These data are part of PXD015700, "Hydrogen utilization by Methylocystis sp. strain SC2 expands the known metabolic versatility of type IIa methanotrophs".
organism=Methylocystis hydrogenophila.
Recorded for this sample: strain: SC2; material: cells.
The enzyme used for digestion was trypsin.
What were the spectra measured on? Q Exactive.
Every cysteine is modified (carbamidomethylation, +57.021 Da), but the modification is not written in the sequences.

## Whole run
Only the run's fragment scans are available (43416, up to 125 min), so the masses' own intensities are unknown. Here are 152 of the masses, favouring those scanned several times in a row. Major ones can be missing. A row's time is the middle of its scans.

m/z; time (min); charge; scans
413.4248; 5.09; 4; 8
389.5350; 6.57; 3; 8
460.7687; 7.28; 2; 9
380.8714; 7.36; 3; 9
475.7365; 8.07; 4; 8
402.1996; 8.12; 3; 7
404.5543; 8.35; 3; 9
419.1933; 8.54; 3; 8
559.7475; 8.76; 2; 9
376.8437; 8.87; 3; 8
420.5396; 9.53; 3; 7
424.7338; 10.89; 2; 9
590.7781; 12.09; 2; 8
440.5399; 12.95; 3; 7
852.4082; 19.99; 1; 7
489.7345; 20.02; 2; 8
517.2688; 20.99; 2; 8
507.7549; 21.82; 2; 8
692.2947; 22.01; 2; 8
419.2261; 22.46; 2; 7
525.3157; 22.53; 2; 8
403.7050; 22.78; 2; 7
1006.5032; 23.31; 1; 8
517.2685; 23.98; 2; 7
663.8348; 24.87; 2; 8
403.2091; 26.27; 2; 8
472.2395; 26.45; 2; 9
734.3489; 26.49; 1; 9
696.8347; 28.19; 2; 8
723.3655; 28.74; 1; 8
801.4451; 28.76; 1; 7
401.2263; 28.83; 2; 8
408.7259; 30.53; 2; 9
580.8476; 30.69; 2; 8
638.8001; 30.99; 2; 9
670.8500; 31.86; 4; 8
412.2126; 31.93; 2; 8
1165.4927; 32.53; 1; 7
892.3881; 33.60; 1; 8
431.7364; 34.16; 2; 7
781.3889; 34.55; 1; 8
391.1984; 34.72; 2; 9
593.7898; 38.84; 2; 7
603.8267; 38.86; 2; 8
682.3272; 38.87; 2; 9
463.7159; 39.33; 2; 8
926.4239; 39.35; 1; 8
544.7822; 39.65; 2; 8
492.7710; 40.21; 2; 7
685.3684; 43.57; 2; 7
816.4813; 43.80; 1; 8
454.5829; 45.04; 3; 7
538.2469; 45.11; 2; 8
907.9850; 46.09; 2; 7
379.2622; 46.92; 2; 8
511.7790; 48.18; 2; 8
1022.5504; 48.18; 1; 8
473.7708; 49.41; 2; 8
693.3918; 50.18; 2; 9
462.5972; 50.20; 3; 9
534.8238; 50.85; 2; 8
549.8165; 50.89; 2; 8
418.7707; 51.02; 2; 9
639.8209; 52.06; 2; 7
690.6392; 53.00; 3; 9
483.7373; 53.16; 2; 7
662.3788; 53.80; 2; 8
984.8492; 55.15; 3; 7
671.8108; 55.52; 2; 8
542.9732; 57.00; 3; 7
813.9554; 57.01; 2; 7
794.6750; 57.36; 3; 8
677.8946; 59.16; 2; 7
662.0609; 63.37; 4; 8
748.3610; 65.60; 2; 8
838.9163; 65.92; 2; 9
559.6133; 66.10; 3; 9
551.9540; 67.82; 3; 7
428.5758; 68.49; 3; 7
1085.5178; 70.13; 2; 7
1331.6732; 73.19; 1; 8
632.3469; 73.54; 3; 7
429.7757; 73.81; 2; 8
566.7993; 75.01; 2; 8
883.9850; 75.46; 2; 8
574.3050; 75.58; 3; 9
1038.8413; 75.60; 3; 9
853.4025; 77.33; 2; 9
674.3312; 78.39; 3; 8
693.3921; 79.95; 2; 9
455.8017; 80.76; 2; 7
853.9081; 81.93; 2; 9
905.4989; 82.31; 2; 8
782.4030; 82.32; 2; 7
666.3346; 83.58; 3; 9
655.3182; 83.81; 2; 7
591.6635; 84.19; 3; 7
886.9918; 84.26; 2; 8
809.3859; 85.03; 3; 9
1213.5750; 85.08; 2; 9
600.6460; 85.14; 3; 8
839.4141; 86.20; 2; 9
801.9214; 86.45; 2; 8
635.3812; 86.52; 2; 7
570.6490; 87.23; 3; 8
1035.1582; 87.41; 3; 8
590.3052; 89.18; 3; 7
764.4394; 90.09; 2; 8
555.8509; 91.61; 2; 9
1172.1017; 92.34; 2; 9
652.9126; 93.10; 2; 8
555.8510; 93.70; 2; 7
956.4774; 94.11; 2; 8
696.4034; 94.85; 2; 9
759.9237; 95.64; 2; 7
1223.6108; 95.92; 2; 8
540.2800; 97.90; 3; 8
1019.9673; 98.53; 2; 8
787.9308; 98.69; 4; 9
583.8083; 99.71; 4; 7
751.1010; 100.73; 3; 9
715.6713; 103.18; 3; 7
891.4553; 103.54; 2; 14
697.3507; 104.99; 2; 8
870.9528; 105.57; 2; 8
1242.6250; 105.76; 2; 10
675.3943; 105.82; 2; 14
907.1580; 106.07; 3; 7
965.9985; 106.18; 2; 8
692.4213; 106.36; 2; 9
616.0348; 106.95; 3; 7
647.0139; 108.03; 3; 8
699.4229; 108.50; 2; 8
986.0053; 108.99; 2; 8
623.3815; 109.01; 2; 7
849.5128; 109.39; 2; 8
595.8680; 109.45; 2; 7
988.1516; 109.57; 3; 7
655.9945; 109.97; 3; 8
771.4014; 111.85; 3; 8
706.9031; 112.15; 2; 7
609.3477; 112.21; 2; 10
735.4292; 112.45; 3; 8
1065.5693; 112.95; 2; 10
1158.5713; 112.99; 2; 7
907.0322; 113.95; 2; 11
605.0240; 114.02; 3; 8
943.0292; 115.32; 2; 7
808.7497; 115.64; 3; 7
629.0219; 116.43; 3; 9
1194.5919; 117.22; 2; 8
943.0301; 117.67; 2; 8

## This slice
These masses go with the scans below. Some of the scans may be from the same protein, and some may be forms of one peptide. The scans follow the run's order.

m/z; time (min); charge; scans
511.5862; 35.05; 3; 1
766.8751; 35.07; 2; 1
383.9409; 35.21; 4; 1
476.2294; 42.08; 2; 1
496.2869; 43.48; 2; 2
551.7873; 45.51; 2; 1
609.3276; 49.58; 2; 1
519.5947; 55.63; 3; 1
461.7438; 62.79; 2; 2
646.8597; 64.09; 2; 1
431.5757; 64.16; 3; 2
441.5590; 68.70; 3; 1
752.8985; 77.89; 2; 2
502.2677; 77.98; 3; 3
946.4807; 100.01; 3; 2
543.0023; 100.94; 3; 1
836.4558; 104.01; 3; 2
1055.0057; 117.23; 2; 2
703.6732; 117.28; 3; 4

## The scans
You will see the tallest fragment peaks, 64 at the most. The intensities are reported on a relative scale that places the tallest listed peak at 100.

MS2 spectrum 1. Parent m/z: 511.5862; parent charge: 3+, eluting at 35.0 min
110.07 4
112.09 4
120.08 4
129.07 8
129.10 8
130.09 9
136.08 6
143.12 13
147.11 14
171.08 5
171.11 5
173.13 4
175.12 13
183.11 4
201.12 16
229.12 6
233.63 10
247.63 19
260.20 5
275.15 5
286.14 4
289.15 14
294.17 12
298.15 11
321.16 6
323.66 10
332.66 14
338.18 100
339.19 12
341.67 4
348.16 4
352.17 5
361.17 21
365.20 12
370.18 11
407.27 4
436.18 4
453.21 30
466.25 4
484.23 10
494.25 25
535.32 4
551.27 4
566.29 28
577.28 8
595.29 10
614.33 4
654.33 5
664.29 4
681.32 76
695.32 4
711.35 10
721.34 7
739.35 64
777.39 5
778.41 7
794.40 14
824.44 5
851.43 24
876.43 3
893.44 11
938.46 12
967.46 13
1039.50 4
Interpretation: RHAETSGLDIDYR
Reliability: secure, 99%
Interpreted peaks:
  110.07 immonium H
  112.09 immonium R-NH3
  136.08 immonium Y
  143.12 int(GL-CO)
  171.11 int(GL)
  175.12 y(1)
  183.11 b(3)(2+)
  201.12 int(LD-CO)
  229.12 int(LD)
  247.63 b(4)(2+)
  286.14 int(GLD)
  289.15 b(5)-H2O(2+)
  294.17 b(2)
  298.15 b(5)(2+)
  321.16 y(2)-NH3
  332.66 b(6)-H2O(2+)
  338.18 y(2)
  341.67 b(6)(2+)
  361.17 b(7)-H2O(2+)
  365.20 b(3)
  370.18 b(7)(2+)
  436.18 y(3)-NH3
  453.21 y(3)
  466.25 a(4)
  484.23 b(9)(2+)
  494.25 b(4)
  566.29 y(4)
  577.28 b(5)-H2O
  595.29 b(5)
  664.29 y(5)-NH3
  681.32 y(5)
  711.35 a(7)
  721.34 b(7)-H2O
  739.35 b(7)
  794.40 y(6)
  851.43 y(7)
  938.46 y(8)
  967.46 b(9)
  1039.50 y(9)

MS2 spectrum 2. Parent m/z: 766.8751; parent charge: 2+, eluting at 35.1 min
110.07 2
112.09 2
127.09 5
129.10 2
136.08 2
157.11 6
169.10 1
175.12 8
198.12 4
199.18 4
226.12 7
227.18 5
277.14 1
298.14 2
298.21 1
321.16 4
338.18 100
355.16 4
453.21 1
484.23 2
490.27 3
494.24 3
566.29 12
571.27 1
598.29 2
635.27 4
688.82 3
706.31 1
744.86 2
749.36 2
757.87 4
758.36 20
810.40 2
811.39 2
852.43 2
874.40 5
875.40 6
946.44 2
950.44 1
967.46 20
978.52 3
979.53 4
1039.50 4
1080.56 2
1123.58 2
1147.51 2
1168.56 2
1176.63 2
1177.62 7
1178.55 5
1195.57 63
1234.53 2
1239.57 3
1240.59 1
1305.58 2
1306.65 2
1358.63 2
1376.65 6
Same neutral mass as scan 1, at another charge and at about the same time. Recurring here: that scan's b(4), b(9), b(9)(2+), y(1), y(2), y(3), y(4) and y(9).
Interpretation: RHAETSGLDIDYR
Reliability: secure, 99%
Interpreted peaks:
  110.07 immonium H
  112.09 immonium R-NH3
  136.08 immonium Y
  157.11 y(1)-H2O
  175.12 y(1)
  277.14 b(2)-NH3
  321.16 y(2)-NH3
  338.18 y(2)
  453.21 y(3)
  484.23 b(9)(2+)
  494.24 b(4)
  566.29 y(4)
  598.29 b(11)(2+)
  688.82 y(12)(2+)
  757.87 p-H2O(2+)
  758.36 p-NH3(2+)
  852.43 b(8)
  950.44 b(9)-NH3
  967.46 b(9)
  1039.50 y(9)
  1080.56 b(10)
  1168.56 y(10)
  1178.55 b(11)-NH3
  1195.57 b(11)
  1239.57 y(11)
  1358.63 b(12)
  1376.65 y(12)

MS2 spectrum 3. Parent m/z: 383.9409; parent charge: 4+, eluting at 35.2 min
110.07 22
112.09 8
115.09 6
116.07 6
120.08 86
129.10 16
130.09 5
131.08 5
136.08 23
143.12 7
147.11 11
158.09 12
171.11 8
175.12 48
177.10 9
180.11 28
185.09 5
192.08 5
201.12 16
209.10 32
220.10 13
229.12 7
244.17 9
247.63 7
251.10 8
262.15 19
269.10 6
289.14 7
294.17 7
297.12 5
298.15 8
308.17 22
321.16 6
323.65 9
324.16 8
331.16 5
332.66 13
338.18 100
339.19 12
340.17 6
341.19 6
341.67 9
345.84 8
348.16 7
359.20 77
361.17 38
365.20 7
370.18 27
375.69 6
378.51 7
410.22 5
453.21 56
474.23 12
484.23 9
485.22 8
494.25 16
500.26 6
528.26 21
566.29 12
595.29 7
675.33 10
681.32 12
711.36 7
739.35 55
The same neutral mass as scan 2, at another charge and at about the same time. Shared peaks include that scan's b(4), b(9)(2+), y(1), y(2), y(3) and y(4).
Interpretation: RHAETSGLDIDYR
Reliability: secure, 99%
Interpreted peaks:
  110.07 immonium H
  112.09 immonium R-NH3
  136.08 immonium Y
  143.12 int(GL-CO)
  158.09 y(1)-NH3
  171.11 int(GL)
  175.12 y(1)
  201.12 int(LD-CO)
  209.10 int(HA)
  229.12 int(LD)
  247.63 b(4)(2+)
  289.14 b(5)-H2O(2+)
  294.17 b(2)
  298.15 b(5)(2+)
  321.16 y(2)-NH3
  332.66 b(6)-H2O(2+)
  338.18 y(2)
  341.67 b(6)(2+)
  361.17 b(7)-H2O(2+)
  365.20 b(3)
  370.18 b(7)(2+)
  453.21 y(3)
  484.23 b(9)(2+)
  494.25 b(4)
  566.29 y(4)
  595.29 b(5)
  681.32 y(5)
  711.36 a(7)
  739.35 b(7)

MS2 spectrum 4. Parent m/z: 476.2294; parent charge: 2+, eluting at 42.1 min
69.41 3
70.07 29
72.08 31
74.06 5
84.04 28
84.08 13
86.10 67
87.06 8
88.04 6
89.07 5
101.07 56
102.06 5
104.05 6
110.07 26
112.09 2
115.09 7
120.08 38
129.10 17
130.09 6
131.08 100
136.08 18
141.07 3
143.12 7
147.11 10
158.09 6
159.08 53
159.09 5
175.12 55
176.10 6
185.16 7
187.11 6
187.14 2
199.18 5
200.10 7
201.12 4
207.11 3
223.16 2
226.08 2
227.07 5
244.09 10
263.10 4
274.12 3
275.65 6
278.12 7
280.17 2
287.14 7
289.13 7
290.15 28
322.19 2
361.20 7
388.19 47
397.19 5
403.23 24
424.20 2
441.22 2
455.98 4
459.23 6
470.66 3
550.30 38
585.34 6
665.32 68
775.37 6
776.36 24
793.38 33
Interpretation: SAQDFLDR
Reliability: secure, 99%
Interpreted peaks:
  84.04 immonium Q-NH3
  86.10 immonium L/I
  88.04 immonium D
  101.07 immonium Q
  112.09 immonium R-NH3
  120.08 immonium F
  131.08 a(2)
  141.07 b(2)-H2O
  158.09 y(1)-NH3
  159.08 b(2)
  175.12 y(1)
  200.10 int(AQ)
  244.09 int(QD)
  263.10 int(DF)
  275.65 y(4)(2+)
  287.14 b(3)
  290.15 y(2)
  388.19 y(6)-H2O(2+)
  397.19 y(6)(2+)
  403.23 y(3)
  424.20 y(7)-NH3(2+)
  550.30 y(4)
  665.32 y(5)
  775.37 y(6)-H2O
  776.36 y(6)-NH3
  793.38 y(6)

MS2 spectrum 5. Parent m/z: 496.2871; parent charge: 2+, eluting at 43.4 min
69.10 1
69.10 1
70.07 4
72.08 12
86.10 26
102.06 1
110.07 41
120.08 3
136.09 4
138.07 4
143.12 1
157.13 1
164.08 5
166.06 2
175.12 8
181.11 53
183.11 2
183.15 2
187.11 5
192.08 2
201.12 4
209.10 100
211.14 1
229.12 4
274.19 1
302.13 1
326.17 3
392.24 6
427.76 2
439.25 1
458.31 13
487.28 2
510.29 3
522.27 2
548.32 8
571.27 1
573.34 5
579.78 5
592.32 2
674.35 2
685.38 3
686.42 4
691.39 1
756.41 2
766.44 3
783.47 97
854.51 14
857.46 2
Interpretation: HAPLDLAVR
Reliability: secure, 99%
Interpreted peaks:
  70.07 immonium P
  72.08 immonium V
  86.10 immonium L/I
  110.07 immonium H
  175.12 y(1)
  181.11 a(2)
  183.15 int(PL-CO)
  201.12 int(LD-CO)
  209.10 b(2)
  211.14 int(PL)
  229.12 int(LD)
  274.19 y(2)
  326.17 int(PLD)
  392.24 y(7)(2+)
  427.76 y(8)(2+)
  439.25 int(PLDL)
  458.31 y(4)
  487.28 p-H2O(2+)
  510.29 int(PLDLA)
  573.34 y(5)
  686.42 y(6)
  766.44 y(7)-NH3
  783.47 y(7)
  854.51 y(8)

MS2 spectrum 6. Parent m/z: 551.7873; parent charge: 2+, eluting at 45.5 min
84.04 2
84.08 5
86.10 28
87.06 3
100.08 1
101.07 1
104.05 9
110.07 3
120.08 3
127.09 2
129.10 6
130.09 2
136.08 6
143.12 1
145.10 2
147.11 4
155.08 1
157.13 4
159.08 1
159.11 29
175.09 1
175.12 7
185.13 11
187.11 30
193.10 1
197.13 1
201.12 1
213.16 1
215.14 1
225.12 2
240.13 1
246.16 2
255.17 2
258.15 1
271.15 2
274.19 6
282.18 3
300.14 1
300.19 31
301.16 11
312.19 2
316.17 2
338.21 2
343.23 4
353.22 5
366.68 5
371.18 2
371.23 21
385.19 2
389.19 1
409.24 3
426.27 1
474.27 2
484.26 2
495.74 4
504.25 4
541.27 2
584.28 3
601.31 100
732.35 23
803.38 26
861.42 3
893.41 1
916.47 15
Interpretation: SVLAMPGSNAR
Reliability: secure, 99%
Interpreted peaks:
  86.10 immonium L/I
  87.06 immonium N
  104.05 immonium M
  127.09 int(PG-CO)
  155.08 int(PG)
  157.13 int(LA-CO)
  159.11 a(2)
  175.12 y(1)
  185.13 int(LA)
  187.11 b(2)
  213.16 int(VL)
  246.16 y(2)
  282.18 b(3)-H2O
  300.14 int(AMP)
  300.19 b(3)
  301.16 y(6)(2+)
  316.17 int(LAM)
  343.23 a(4)
  353.22 b(4)-H2O
  366.68 y(7)(2+)
  371.23 b(4)
  484.26 b(5)-H2O
  504.25 y(5)
  584.28 y(6)-NH3
  601.31 y(6)
  732.35 y(7)
  803.38 y(8)
  916.47 y(9)

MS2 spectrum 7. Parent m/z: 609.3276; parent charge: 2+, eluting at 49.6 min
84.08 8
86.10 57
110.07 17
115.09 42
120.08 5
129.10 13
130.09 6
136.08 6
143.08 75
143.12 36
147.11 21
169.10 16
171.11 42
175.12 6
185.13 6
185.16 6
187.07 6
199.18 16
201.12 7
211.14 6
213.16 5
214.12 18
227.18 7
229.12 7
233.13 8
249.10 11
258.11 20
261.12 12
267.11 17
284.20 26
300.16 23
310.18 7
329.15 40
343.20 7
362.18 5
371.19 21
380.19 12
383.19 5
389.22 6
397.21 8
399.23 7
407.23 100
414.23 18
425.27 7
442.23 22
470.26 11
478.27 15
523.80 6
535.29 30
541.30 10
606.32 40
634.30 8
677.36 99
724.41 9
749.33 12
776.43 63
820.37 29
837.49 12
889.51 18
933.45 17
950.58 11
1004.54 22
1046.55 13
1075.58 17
Interpretation: AAADLVAAGAPYK
Reliability: secure, 99%
Interpreted peaks:
  84.08 immonium K-NH3
  86.10 immonium L/I
  115.09 a(2)
  129.10 y(1)-H2O
  130.09 y(1)-NH3
  136.08 immonium Y
  143.08 b(2)
  143.12 int(VA-CO)
  147.11 y(1)
  169.10 int(AP)
  171.11 int(VA)
  185.16 int(LV-CO)
  187.07 int(AD)
  201.12 int(DL-CO)
  213.16 int(LV)
  214.12 b(3)
  229.12 int(DL)
  233.13 int(PY-CO)
  258.11 int(AAD)
  261.12 int(PY)
  284.20 int(LVA)
  300.16 int(ADL)
  310.18 y(2)
  329.15 b(4)
  371.19 int(AADL)
  389.22 y(3)-H2O
  399.23 int(ADLV)
  407.23 y(3)
  414.23 a(5)
  442.23 b(5)
  478.27 y(4)
  535.29 y(5)
  541.30 b(6)
  606.32 y(6)
  677.36 y(7)
  776.43 y(8)
  889.51 y(9)
  1004.54 y(10)
  1075.58 y(11)

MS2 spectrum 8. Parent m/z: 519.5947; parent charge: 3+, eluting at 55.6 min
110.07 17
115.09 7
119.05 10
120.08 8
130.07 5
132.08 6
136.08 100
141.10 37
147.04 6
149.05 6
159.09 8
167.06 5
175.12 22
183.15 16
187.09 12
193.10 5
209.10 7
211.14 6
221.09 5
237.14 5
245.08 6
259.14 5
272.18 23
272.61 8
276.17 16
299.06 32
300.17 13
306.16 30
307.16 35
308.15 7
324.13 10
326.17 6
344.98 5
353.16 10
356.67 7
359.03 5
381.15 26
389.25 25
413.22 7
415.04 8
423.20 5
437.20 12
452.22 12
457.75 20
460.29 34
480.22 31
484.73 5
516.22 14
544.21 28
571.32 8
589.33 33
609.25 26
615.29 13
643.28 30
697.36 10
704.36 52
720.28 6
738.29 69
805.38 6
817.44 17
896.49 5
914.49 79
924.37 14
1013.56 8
Interpretation: YGDAHVPLDEALTR
Reliability: secure, 99%
Interpreted peaks:
  110.07 immonium H
  136.08 immonium Y
  175.12 y(1)
  183.15 int(PL-CO)
  193.10 a(2)
  209.10 int(AH)
  211.14 int(PL)
  221.09 b(2)
  237.14 int(HV)
  245.08 int(DE)
  259.14 y(2)-NH3
  272.61 b(5)(2+)
  276.17 y(2)
  324.13 int(DAH)
  326.17 int(PLD)
  381.15 int(GDAH)
  389.25 y(3)
  423.20 int(DAHV)
  457.75 y(8)(2+)
  460.29 y(4)
  484.73 b(9)(2+)
  516.22 a(5)
  544.21 b(5)
  571.32 y(5)-H2O
  589.33 y(5)
  615.29 a(6)
  643.28 b(6)
  697.36 y(13)(2+)
  704.36 y(6)
  817.44 y(7)
  896.49 y(8)-H2O
  914.49 y(8)
  1013.56 y(9)

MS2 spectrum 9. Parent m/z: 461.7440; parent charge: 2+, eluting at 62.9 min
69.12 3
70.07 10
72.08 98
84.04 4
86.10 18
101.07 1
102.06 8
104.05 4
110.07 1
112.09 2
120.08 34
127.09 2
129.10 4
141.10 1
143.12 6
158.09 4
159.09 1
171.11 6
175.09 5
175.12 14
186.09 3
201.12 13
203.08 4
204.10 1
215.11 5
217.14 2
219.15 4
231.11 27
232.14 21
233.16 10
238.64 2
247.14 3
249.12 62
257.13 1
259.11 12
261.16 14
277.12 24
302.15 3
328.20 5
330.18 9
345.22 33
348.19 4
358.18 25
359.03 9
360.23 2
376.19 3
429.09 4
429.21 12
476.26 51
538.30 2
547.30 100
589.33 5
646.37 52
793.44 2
Interpretation: EFVAMLGR
Reliability: secure, 99%
Interpreted peaks:
  72.08 immonium V
  84.04 immonium E-H2O
  86.10 immonium L/I
  102.06 a(1)
  104.05 immonium M
  112.09 immonium R-NH3
  120.08 immonium F
  143.12 int(VA-CO)
  158.09 y(1)-NH3
  171.11 int(VA)
  175.09 int(AM-CO)
  175.12 y(1)
  203.08 int(AM)
  215.11 y(2)-NH3
  219.15 int(FV-CO)
  232.14 y(2)
  238.64 y(4)(2+)
  247.14 int(FV)
  249.12 a(2)
  259.11 b(2)-H2O
  277.12 b(2)
  302.15 int(VAM)
  328.20 y(3)-NH3
  345.22 y(3)
  348.19 a(3)
  358.18 b(3)-H2O
  376.19 b(3)
  429.21 b(4)-H2O
  476.26 y(4)
  547.30 y(5)
  646.37 y(6)
  793.44 y(7)

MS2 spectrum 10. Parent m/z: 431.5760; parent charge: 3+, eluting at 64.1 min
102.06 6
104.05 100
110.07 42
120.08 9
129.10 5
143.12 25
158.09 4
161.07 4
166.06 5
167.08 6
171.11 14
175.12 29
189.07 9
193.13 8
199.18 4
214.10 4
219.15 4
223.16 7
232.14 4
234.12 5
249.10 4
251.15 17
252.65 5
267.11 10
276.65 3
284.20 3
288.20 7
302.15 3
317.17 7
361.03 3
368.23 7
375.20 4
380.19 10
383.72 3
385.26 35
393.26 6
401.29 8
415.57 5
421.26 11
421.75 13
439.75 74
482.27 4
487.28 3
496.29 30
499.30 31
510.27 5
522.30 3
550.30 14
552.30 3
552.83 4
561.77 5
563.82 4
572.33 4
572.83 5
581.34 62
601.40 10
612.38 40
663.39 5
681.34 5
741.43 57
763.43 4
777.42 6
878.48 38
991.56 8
Interpretation: MGILHEINPIR
Reliability: secure, 99%
Interpreted peaks:
  102.06 immonium E
  104.05 immonium M
  110.07 immonium H
  143.12 int(GI-CO)
  158.09 y(1)-NH3
  161.07 a(2)
  171.11 int(GI)
  175.12 y(1)
  189.07 b(2)
  193.13 y(3)(2+)
  223.16 int(LH-CO)
  249.10 int(HE-H2O)
  251.15 int(LH)
  267.11 int(HE)
  276.65 b(5)(2+)
  284.20 int(GIL)
  288.20 y(2)
  302.15 b(3)
  368.23 y(3)-NH3
  380.19 int(LHE)
  385.26 y(3)
  421.26 int(GILH)
  439.75 y(7)(2+)
  482.27 y(4)-NH3
  487.28 y(8)-H2O(2+)
  496.29 y(8)(2+)
  499.30 y(4)
  552.30 b(5)
  552.83 y(9)(2+)
  572.33 y(10)-H2O(2+)
  572.83 y(10)-NH3(2+)
  581.34 y(10)(2+)
  612.38 y(5)
  681.34 b(6)
  741.43 y(6)
  878.48 y(7)
  991.56 y(8)

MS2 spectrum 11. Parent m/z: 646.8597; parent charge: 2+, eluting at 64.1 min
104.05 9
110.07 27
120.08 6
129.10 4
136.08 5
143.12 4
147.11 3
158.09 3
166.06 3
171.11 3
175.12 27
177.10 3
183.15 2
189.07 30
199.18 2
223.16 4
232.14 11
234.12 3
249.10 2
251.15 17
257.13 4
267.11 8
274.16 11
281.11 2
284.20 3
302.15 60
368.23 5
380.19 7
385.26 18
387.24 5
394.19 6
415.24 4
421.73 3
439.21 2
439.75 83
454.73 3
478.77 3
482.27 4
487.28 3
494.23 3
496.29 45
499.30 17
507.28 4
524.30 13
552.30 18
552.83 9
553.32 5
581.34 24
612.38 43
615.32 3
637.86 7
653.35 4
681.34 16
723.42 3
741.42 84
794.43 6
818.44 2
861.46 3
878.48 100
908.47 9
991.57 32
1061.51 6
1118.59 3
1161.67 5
The same neutral mass as scan 10, at another charge and at about the same time. The peaks in common include that scan's y(5), y(6), y(7), y(7)(2+), y(8), y(8)(2+), y(9)(2+) and y(10)(2+).
Interpretation: MGILHEINPIR
Reliability: secure, 99%
Interpreted peaks:
  104.05 immonium M
  110.07 immonium H
  143.12 int(GI-CO)
  158.09 y(1)-NH3
  171.11 int(GI)
  175.12 y(1)
  189.07 b(2)
  223.16 int(LH-CO)
  249.10 int(HE-H2O)
  251.15 int(LH)
  267.11 int(HE)
  274.16 a(3)
  284.20 int(GIL)
  302.15 b(3)
  368.23 y(3)-NH3
  380.19 int(LHE)
  385.26 y(3)
  387.24 a(4)
  415.24 b(4)
  439.75 y(7)(2+)
  454.73 b(8)(2+)
  482.27 y(4)-NH3
  487.28 y(8)-H2O(2+)
  494.23 int(HEIN)
  496.29 y(8)(2+)
  499.30 y(4)
  524.30 a(5)
  552.30 b(5)
  552.83 y(9)(2+)
  581.34 y(10)(2+)
  612.38 y(5)
  637.86 p-H2O(2+)
  653.35 a(6)
  681.34 b(6)
  723.42 y(6)-H2O
  741.42 y(6)
  794.43 b(7)
  861.46 y(7)-NH3
  878.48 y(7)
  908.47 b(8)
  991.57 y(8)
  1118.59 b(10)
  1161.67 y(10)

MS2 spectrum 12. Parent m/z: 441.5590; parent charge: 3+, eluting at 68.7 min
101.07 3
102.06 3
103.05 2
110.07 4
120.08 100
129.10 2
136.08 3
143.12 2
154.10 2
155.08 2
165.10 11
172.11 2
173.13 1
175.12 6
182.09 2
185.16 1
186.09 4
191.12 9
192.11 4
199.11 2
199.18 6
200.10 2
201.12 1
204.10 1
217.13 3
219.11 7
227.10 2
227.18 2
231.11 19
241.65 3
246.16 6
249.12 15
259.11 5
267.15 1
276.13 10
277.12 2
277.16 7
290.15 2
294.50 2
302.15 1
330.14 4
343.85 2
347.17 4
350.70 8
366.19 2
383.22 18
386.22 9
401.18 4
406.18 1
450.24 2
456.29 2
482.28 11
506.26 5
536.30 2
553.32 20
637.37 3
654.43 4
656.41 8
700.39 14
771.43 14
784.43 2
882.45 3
Interpretation: EFFQAFAVHAR
Reliability: secure, 99%
Interpreted peaks:
  101.07 immonium Q
  102.06 a(1)
  110.07 immonium H
  120.08 immonium F
  172.11 int(QA-CO)
  175.12 y(1)
  191.12 int(AF-CO)
  192.11 y(3)(2+)
  200.10 int(QA)
  219.11 int(AF)
  241.65 y(4)(2+)
  246.16 y(2)
  249.12 a(2)
  259.11 b(2)-H2O
  276.13 int(FQ)
  277.12 b(2)
  277.16 y(5)(2+)
  290.15 int(AFA)
  347.17 int(FQA)
  350.70 y(6)(2+)
  366.19 y(3)-NH3
  383.22 y(3)
  386.22 y(7)(2+)
  406.18 b(3)-H2O
  450.24 y(8)(2+)
  482.28 y(4)
  553.32 y(5)
  700.39 y(6)
  771.43 y(7)
  882.45 y(8)-NH3

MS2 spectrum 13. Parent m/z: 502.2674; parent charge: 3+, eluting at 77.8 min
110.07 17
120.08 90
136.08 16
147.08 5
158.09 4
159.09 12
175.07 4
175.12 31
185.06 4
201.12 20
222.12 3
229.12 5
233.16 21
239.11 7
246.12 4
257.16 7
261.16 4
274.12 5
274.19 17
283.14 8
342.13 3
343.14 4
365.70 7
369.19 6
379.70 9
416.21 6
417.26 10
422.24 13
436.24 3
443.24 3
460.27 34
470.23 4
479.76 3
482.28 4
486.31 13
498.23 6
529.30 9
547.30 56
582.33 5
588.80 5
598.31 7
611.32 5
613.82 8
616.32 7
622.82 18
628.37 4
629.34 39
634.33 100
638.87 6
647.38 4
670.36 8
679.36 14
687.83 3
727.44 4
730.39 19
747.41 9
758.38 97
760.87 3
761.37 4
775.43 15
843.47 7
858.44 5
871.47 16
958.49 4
Interpretation: FIRPDELSSWVR
Reliability: secure, 99%
Interpreted peaks:
  120.08 immonium F
  147.08 int(SS-CO)
  158.09 y(1)-NH3
  159.09 immonium W
  175.07 int(SS)
  175.12 y(1)
  201.12 int(LS)
  222.12 y(3)-NH3(2+)
  233.16 a(2)
  246.12 int(SW-CO)
  257.16 y(2)-NH3
  261.16 b(2)
  274.12 int(SW)
  274.19 y(2)
  342.13 int(PDE)
  365.70 y(6)-NH3(2+)
  369.19 int(RPD)
  379.70 b(6)(2+)
  417.26 b(3)
  436.24 b(7)(2+)
  443.24 y(3)-NH3
  460.27 y(3)
  479.76 b(8)(2+)
  482.28 int(IRPD)
  498.23 int(RPDE)
  547.30 y(4)
  613.82 y(10)-H2O(2+)
  622.82 y(10)(2+)
  629.34 b(5)
  634.33 y(5)
  670.36 y(11)-H2O(2+)
  679.36 y(11)(2+)
  730.39 y(6)-NH3
  747.41 y(6)
  758.38 b(6)
  843.47 a(7)
  858.44 y(7)-H2O
  871.47 b(7)
  958.49 b(8)

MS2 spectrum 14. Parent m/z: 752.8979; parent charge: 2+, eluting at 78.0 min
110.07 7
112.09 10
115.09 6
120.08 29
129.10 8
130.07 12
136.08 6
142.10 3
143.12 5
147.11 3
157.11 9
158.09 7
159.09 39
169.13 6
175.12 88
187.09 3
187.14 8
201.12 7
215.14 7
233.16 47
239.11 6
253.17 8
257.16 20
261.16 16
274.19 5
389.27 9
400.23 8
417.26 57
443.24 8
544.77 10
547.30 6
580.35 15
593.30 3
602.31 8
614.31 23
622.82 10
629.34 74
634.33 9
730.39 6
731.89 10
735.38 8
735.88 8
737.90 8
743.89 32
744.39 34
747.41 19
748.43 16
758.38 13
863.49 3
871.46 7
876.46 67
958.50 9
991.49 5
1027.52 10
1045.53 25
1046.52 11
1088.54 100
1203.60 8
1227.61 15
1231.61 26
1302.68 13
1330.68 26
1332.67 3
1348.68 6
The same neutral mass as scan 13, in a different charge state and at about the same time. Shared peaks include scan 13's b(7), b(8), y(1), y(2), y(4), y(5), y(6) and y(10)(2+).
Interpretation: FIRPDELSSWVR
Reliability: secure, 99%
Interpreted peaks:
  112.09 immonium R-NH3
  120.08 immonium F
  157.11 y(1)-H2O
  158.09 y(1)-NH3
  159.09 immonium W
  175.12 y(1)
  201.12 int(LS)
  233.16 a(2)
  257.16 y(2)-NH3
  261.16 b(2)
  274.19 y(2)
  389.27 a(3)
  400.23 b(3)-NH3
  417.26 b(3)
  443.24 y(3)-NH3
  544.77 y(9)(2+)
  547.30 y(4)
  614.31 y(10)-NH3(2+)
  622.82 y(10)(2+)
  629.34 b(5)
  634.33 y(5)
  730.39 y(6)-NH3
  743.89 p-H2O(2+)
  744.39 p-NH3(2+)
  747.41 y(6)
  758.38 b(6)
  871.46 b(7)
  876.46 y(7)
  958.50 b(8)
  991.49 y(8)
  1027.52 b(9)-H2O
  1045.53 b(9)
  1088.54 y(9)
  1227.61 y(10)-NH3
  1231.61 b(10)
  1302.68 a(11)
  1330.68 b(11)

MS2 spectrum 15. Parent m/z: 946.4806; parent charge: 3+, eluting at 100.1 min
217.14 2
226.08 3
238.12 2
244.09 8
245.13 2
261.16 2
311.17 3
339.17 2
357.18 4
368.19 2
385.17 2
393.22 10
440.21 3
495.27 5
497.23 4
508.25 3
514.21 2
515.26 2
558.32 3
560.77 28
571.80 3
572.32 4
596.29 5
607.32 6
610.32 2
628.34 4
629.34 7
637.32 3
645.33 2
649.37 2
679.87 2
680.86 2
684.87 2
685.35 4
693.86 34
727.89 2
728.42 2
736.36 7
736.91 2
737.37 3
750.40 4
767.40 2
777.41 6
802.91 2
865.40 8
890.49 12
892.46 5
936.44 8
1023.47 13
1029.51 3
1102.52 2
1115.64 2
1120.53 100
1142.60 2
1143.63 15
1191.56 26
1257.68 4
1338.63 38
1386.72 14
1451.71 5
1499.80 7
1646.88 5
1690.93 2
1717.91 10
Interpretation: MLIHPGQIGPVNEIFAPSAEEVDFAR
Reliability: secure, 99%
Interpreted peaks:
  217.14 a(2)
  226.08 int(NE-H2O)
  244.09 int(NE)
  245.13 b(2)
  261.16 int(IF)
  311.17 int(PVN)
  339.17 int(NEI-H2O)
  357.18 int(NEI)
  368.19 int(GPVN)
  385.17 int(PSAE)
  393.22 y(3)
  440.21 int(PVNE)
  495.27 b(4)
  508.25 y(4)
  514.21 int(PSAEE)
  560.77 y(10)(2+)
  572.32 b(11)(2+)
  596.29 y(11)(2+)
  607.32 y(5)
  629.34 b(12)(2+)
  685.35 b(13)-NH3(2+)
  693.86 b(13)(2+)
  736.36 y(6)
  750.40 b(14)(2+)
  777.41 b(7)
  865.40 y(7)
  890.49 b(8)
  936.44 y(8)
  1023.47 y(9)
  1102.52 y(10)-H2O
  1115.64 a(11)
  1120.53 y(10)
  1143.63 b(11)
  1191.56 y(11)
  1257.68 b(12)
  1338.63 y(12)
  1386.72 b(13)
  1451.71 y(13)
  1499.80 b(14)
  1646.88 b(15)
  1717.91 b(16)

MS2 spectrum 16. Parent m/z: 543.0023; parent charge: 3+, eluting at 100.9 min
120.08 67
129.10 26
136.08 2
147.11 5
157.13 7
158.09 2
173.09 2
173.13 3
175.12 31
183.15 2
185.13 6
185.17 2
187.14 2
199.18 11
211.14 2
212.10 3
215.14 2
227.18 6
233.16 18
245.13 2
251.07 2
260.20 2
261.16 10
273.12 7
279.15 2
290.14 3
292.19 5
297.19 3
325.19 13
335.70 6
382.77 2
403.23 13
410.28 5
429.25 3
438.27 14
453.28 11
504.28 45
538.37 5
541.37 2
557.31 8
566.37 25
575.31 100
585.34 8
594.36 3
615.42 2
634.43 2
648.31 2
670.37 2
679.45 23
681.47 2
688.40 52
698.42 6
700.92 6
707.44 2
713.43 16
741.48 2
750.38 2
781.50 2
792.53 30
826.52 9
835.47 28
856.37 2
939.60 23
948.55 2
Interpretation: LLKPGGLLFLATIDR
Reliability: secure, 99%
Interpreted peaks:
  120.08 immonium F
  157.13 int(LA-CO)
  158.09 y(1)-NH3
  173.09 int(AT)
  175.12 y(1)
  185.13 int(LA)
  187.14 int(TI-CO)
  199.18 a(2)
  212.10 int(PGG)
  215.14 int(TI)
  227.18 b(2)
  233.16 int(LF-CO)
  261.16 int(LF)
  273.12 y(2)-NH3
  279.15 y(5)-H2O(2+)
  290.14 y(2)
  325.19 int(PGGL)
  335.70 y(6)-H2O(2+)
  403.23 y(3)
  438.27 int(PGGLL)
  504.28 y(4)
  538.37 a(6)
  557.31 y(5)-H2O
  566.37 b(6)
  575.31 y(5)
  585.34 int(PGGLLF)
  679.45 b(7)
  688.40 y(6)
  700.92 y(13)(2+)
  792.53 b(8)
  835.47 y(7)
  939.60 b(9)
  948.55 y(8)

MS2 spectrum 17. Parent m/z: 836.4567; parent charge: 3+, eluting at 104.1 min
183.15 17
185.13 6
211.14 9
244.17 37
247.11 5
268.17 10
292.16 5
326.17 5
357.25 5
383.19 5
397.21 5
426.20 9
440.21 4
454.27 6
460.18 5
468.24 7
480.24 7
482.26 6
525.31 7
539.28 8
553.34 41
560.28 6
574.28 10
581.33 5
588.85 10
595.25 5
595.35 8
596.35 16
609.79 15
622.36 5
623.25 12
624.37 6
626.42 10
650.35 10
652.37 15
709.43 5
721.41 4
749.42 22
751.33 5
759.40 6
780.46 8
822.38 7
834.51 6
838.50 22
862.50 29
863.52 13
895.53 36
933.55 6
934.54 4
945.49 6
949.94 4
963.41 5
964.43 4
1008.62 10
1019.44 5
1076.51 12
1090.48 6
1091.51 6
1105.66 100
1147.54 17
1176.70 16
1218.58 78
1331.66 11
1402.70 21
Interpretation: GSEWYKPDIAAIAPLGPDGIVIPK
Reliability: secure, 99%
Interpreted peaks:
  183.15 int(PL-CO)
  185.13 int(IA)
  211.14 int(PL)
  244.17 y(2)
  268.17 int(PLG)
  292.16 int(YK)
  326.17 int(PDI)
  357.25 y(3)
  383.19 int(LGPD)
  397.21 int(PDIA)
  454.27 int(KPDI)
  460.18 b(4)
  468.24 int(PDIAA)
  480.24 int(PLGPD)
  482.26 int(PDGIV)
  553.34 y(11)(2+)
  574.28 b(10)(2+)
  581.33 int(PDIAAI)
  588.85 y(12)(2+)
  595.25 a(5)
  595.35 int(PDGIVI)
  609.79 b(11)(2+)
  623.25 b(5)
  626.42 y(6)
  838.50 y(8)
  895.53 y(9)
  1008.62 y(10)
  1076.51 b(9)
  1105.66 y(11)
  1147.54 b(10)
  1176.70 y(12)
  1218.58 b(11)
  1331.66 b(12)
  1402.70 b(13)

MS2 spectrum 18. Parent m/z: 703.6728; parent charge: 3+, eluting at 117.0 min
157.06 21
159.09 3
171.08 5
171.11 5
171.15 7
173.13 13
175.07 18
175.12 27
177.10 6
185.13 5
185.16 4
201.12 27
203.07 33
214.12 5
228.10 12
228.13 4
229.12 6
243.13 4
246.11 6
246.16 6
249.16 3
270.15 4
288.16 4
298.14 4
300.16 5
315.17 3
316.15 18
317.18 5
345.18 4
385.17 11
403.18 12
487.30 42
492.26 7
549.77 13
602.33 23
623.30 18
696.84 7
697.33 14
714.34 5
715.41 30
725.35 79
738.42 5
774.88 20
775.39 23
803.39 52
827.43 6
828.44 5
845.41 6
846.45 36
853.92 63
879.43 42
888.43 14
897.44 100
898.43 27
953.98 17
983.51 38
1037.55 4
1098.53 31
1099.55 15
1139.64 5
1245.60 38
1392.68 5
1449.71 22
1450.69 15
Interpretation: SDISTGVGFFDHMLDQIAR
Reliability: secure, 99%
Interpreted peaks:
  173.13 int(IS-CO)
  175.07 a(2)
  175.12 y(1)
  185.13 int(IA)
  201.12 int(IS)
  203.07 b(2)
  214.12 int(GVG)
  228.10 int(STG-H2O)
  229.12 int(DI)
  246.11 int(STG)
  246.16 y(2)
  288.16 a(3)
  298.14 b(3)-H2O
  315.17 int(TGVG)
  316.15 b(3)
  345.18 int(STGV)
  385.17 b(4)-H2O
  403.18 b(4)
  487.30 y(4)
  492.26 y(8)(2+)
  549.77 y(9)(2+)
  602.33 y(5)
  623.30 y(10)(2+)
  696.84 y(11)(2+)
  715.41 y(6)
  725.35 y(12)(2+)
  774.88 y(13)(2+)
  803.39 y(14)(2+)
  828.44 y(7)-H2O
  845.41 y(15)-NH3(2+)
  846.45 y(7)
  853.92 y(15)(2+)
  888.43 y(16)-H2O(2+)
  897.44 y(16)(2+)
  953.98 y(17)(2+)
  983.51 y(8)
  1098.53 y(9)
  1245.60 y(10)
  1392.68 y(11)
  1449.71 y(12)

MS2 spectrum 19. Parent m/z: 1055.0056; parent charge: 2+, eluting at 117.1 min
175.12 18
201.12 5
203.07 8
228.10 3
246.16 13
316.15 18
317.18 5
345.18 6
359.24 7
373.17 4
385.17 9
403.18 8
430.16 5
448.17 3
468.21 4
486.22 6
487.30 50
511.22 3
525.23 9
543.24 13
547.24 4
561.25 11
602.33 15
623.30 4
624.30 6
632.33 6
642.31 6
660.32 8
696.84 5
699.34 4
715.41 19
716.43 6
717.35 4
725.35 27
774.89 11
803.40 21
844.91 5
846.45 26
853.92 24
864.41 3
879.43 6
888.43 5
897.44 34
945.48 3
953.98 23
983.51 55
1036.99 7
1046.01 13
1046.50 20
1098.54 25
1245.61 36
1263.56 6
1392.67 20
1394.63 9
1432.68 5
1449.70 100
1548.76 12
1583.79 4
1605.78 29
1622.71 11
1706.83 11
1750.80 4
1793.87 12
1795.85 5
The same neutral mass as scan 18, in a different charge state and at about the same time. The peaks in common include that scan's y(11)(2+), y(12), y(12)(2+), y(13)(2+), y(14)(2+), y(15)(2+), y(16)(2+) and y(17)(2+).
Interpretation: SDISTGVGFFDHMLDQIAR
Reliability: secure, 99%
Interpreted peaks:
  175.12 y(1)
  201.12 int(IS)
  203.07 b(2)
  246.16 y(2)
  316.15 b(3)
  345.18 int(STGV)
  359.24 y(3)
  385.17 b(4)-H2O
  403.18 b(4)
  486.22 b(5)-H2O
  487.30 y(4)
  543.24 b(6)-H2O
  561.25 b(6)
  602.33 y(5)
  623.30 y(10)(2+)
  642.31 b(7)-H2O
  660.32 b(7)
  696.84 y(11)(2+)
  699.34 b(8)-H2O
  715.41 y(6)
  717.35 b(8)
  725.35 y(12)(2+)
  774.89 y(13)(2+)
  803.40 y(14)(2+)
  844.91 y(15)-H2O(2+)
  846.45 y(7)
  853.92 y(15)(2+)
  864.41 b(9)
  888.43 y(16)-H2O(2+)
  897.44 y(16)(2+)
  953.98 y(17)(2+)
  983.51 y(8)
  1046.01 p-H2O(2+)
  1046.50 p-NH3(2+)
  1098.54 y(9)
  1245.61 y(10)
  1263.56 b(12)
  1392.67 y(11)
  1449.70 y(12)
  1548.76 y(13)
  1605.78 y(14)
  1622.71 b(15)
  1706.83 y(15)
  1793.87 y(16)

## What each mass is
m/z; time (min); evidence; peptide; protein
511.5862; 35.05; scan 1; RHAETSGLDIDYR; ubiG
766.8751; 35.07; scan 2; RHAETSGLDIDYR; ubiG
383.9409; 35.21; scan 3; RHAETSGLDIDYR; ubiG
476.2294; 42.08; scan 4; SAQDFLDR; Patatin-like phospholipase family protein (A0ABX6EFP3)
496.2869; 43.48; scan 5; HAPLDLAVR; hisB
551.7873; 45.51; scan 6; SVLAMPGSNAR; CoA ester lyase (A0ABX6EJU0)
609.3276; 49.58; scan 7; AAADLVAAGAPYK; CoA ester lyase (A0ABX6EJU0)
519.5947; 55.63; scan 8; YGDAHVPLDEALTR; hisB
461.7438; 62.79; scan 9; EFVAMLGR; ubiG
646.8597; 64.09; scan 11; MGILHEINPIR; ubiG
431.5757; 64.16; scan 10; MGILHEINPIR; ubiG
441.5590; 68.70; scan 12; EFFQAFAVHAR; hisB
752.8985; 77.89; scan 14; FIRPDELSSWVR; ubiG
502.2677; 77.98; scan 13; FIRPDELSSWVR; ubiG
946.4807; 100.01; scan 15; MLIHPGQIGPVNEIFAPSAEEVDFAR; CoA ester lyase (A0ABX6EJU0)
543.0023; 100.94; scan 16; LLKPGGLLFLATIDR; ubiG
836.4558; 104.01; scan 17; GSEWYKPDIAAIAPLGPDGIVIPK; CoA ester lyase (A0ABX6EJU0)
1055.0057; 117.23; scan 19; SDISTGVGFFDHMLDQIAR; hisB
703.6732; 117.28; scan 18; SDISTGVGFFDHMLDQIAR; hisB

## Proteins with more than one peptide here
- Scans 1, 2, 3, 9, 10, 11, 13, 14 and 16: 5 peptides of Ubiquinone biosynthesis O-methyltransferase (ubiG, A0ABX6END4, Methylocystis rosea). These scans cover residues 34-44, 112-124, 155-177 and 206-217 of its 256 residues.
- Scans 5, 8, 12, 18 and 19: 4 peptides of Imidazoleglycerol-phosphate dehydratase (hisB, A0ABX6EJQ3, Methylocystis rosea). These scans cover residues 27-54, 91-104 and 136-146 of its 198 residues.
- Scans 6, 7, 15 and 17: 4 peptides of CoA ester lyase (F7D13_09295, A0ABX6EJU0, Methylocystis rosea). These scans cover residues 8-18, 73-96, 106-118 and 221-246 of its 289 residues.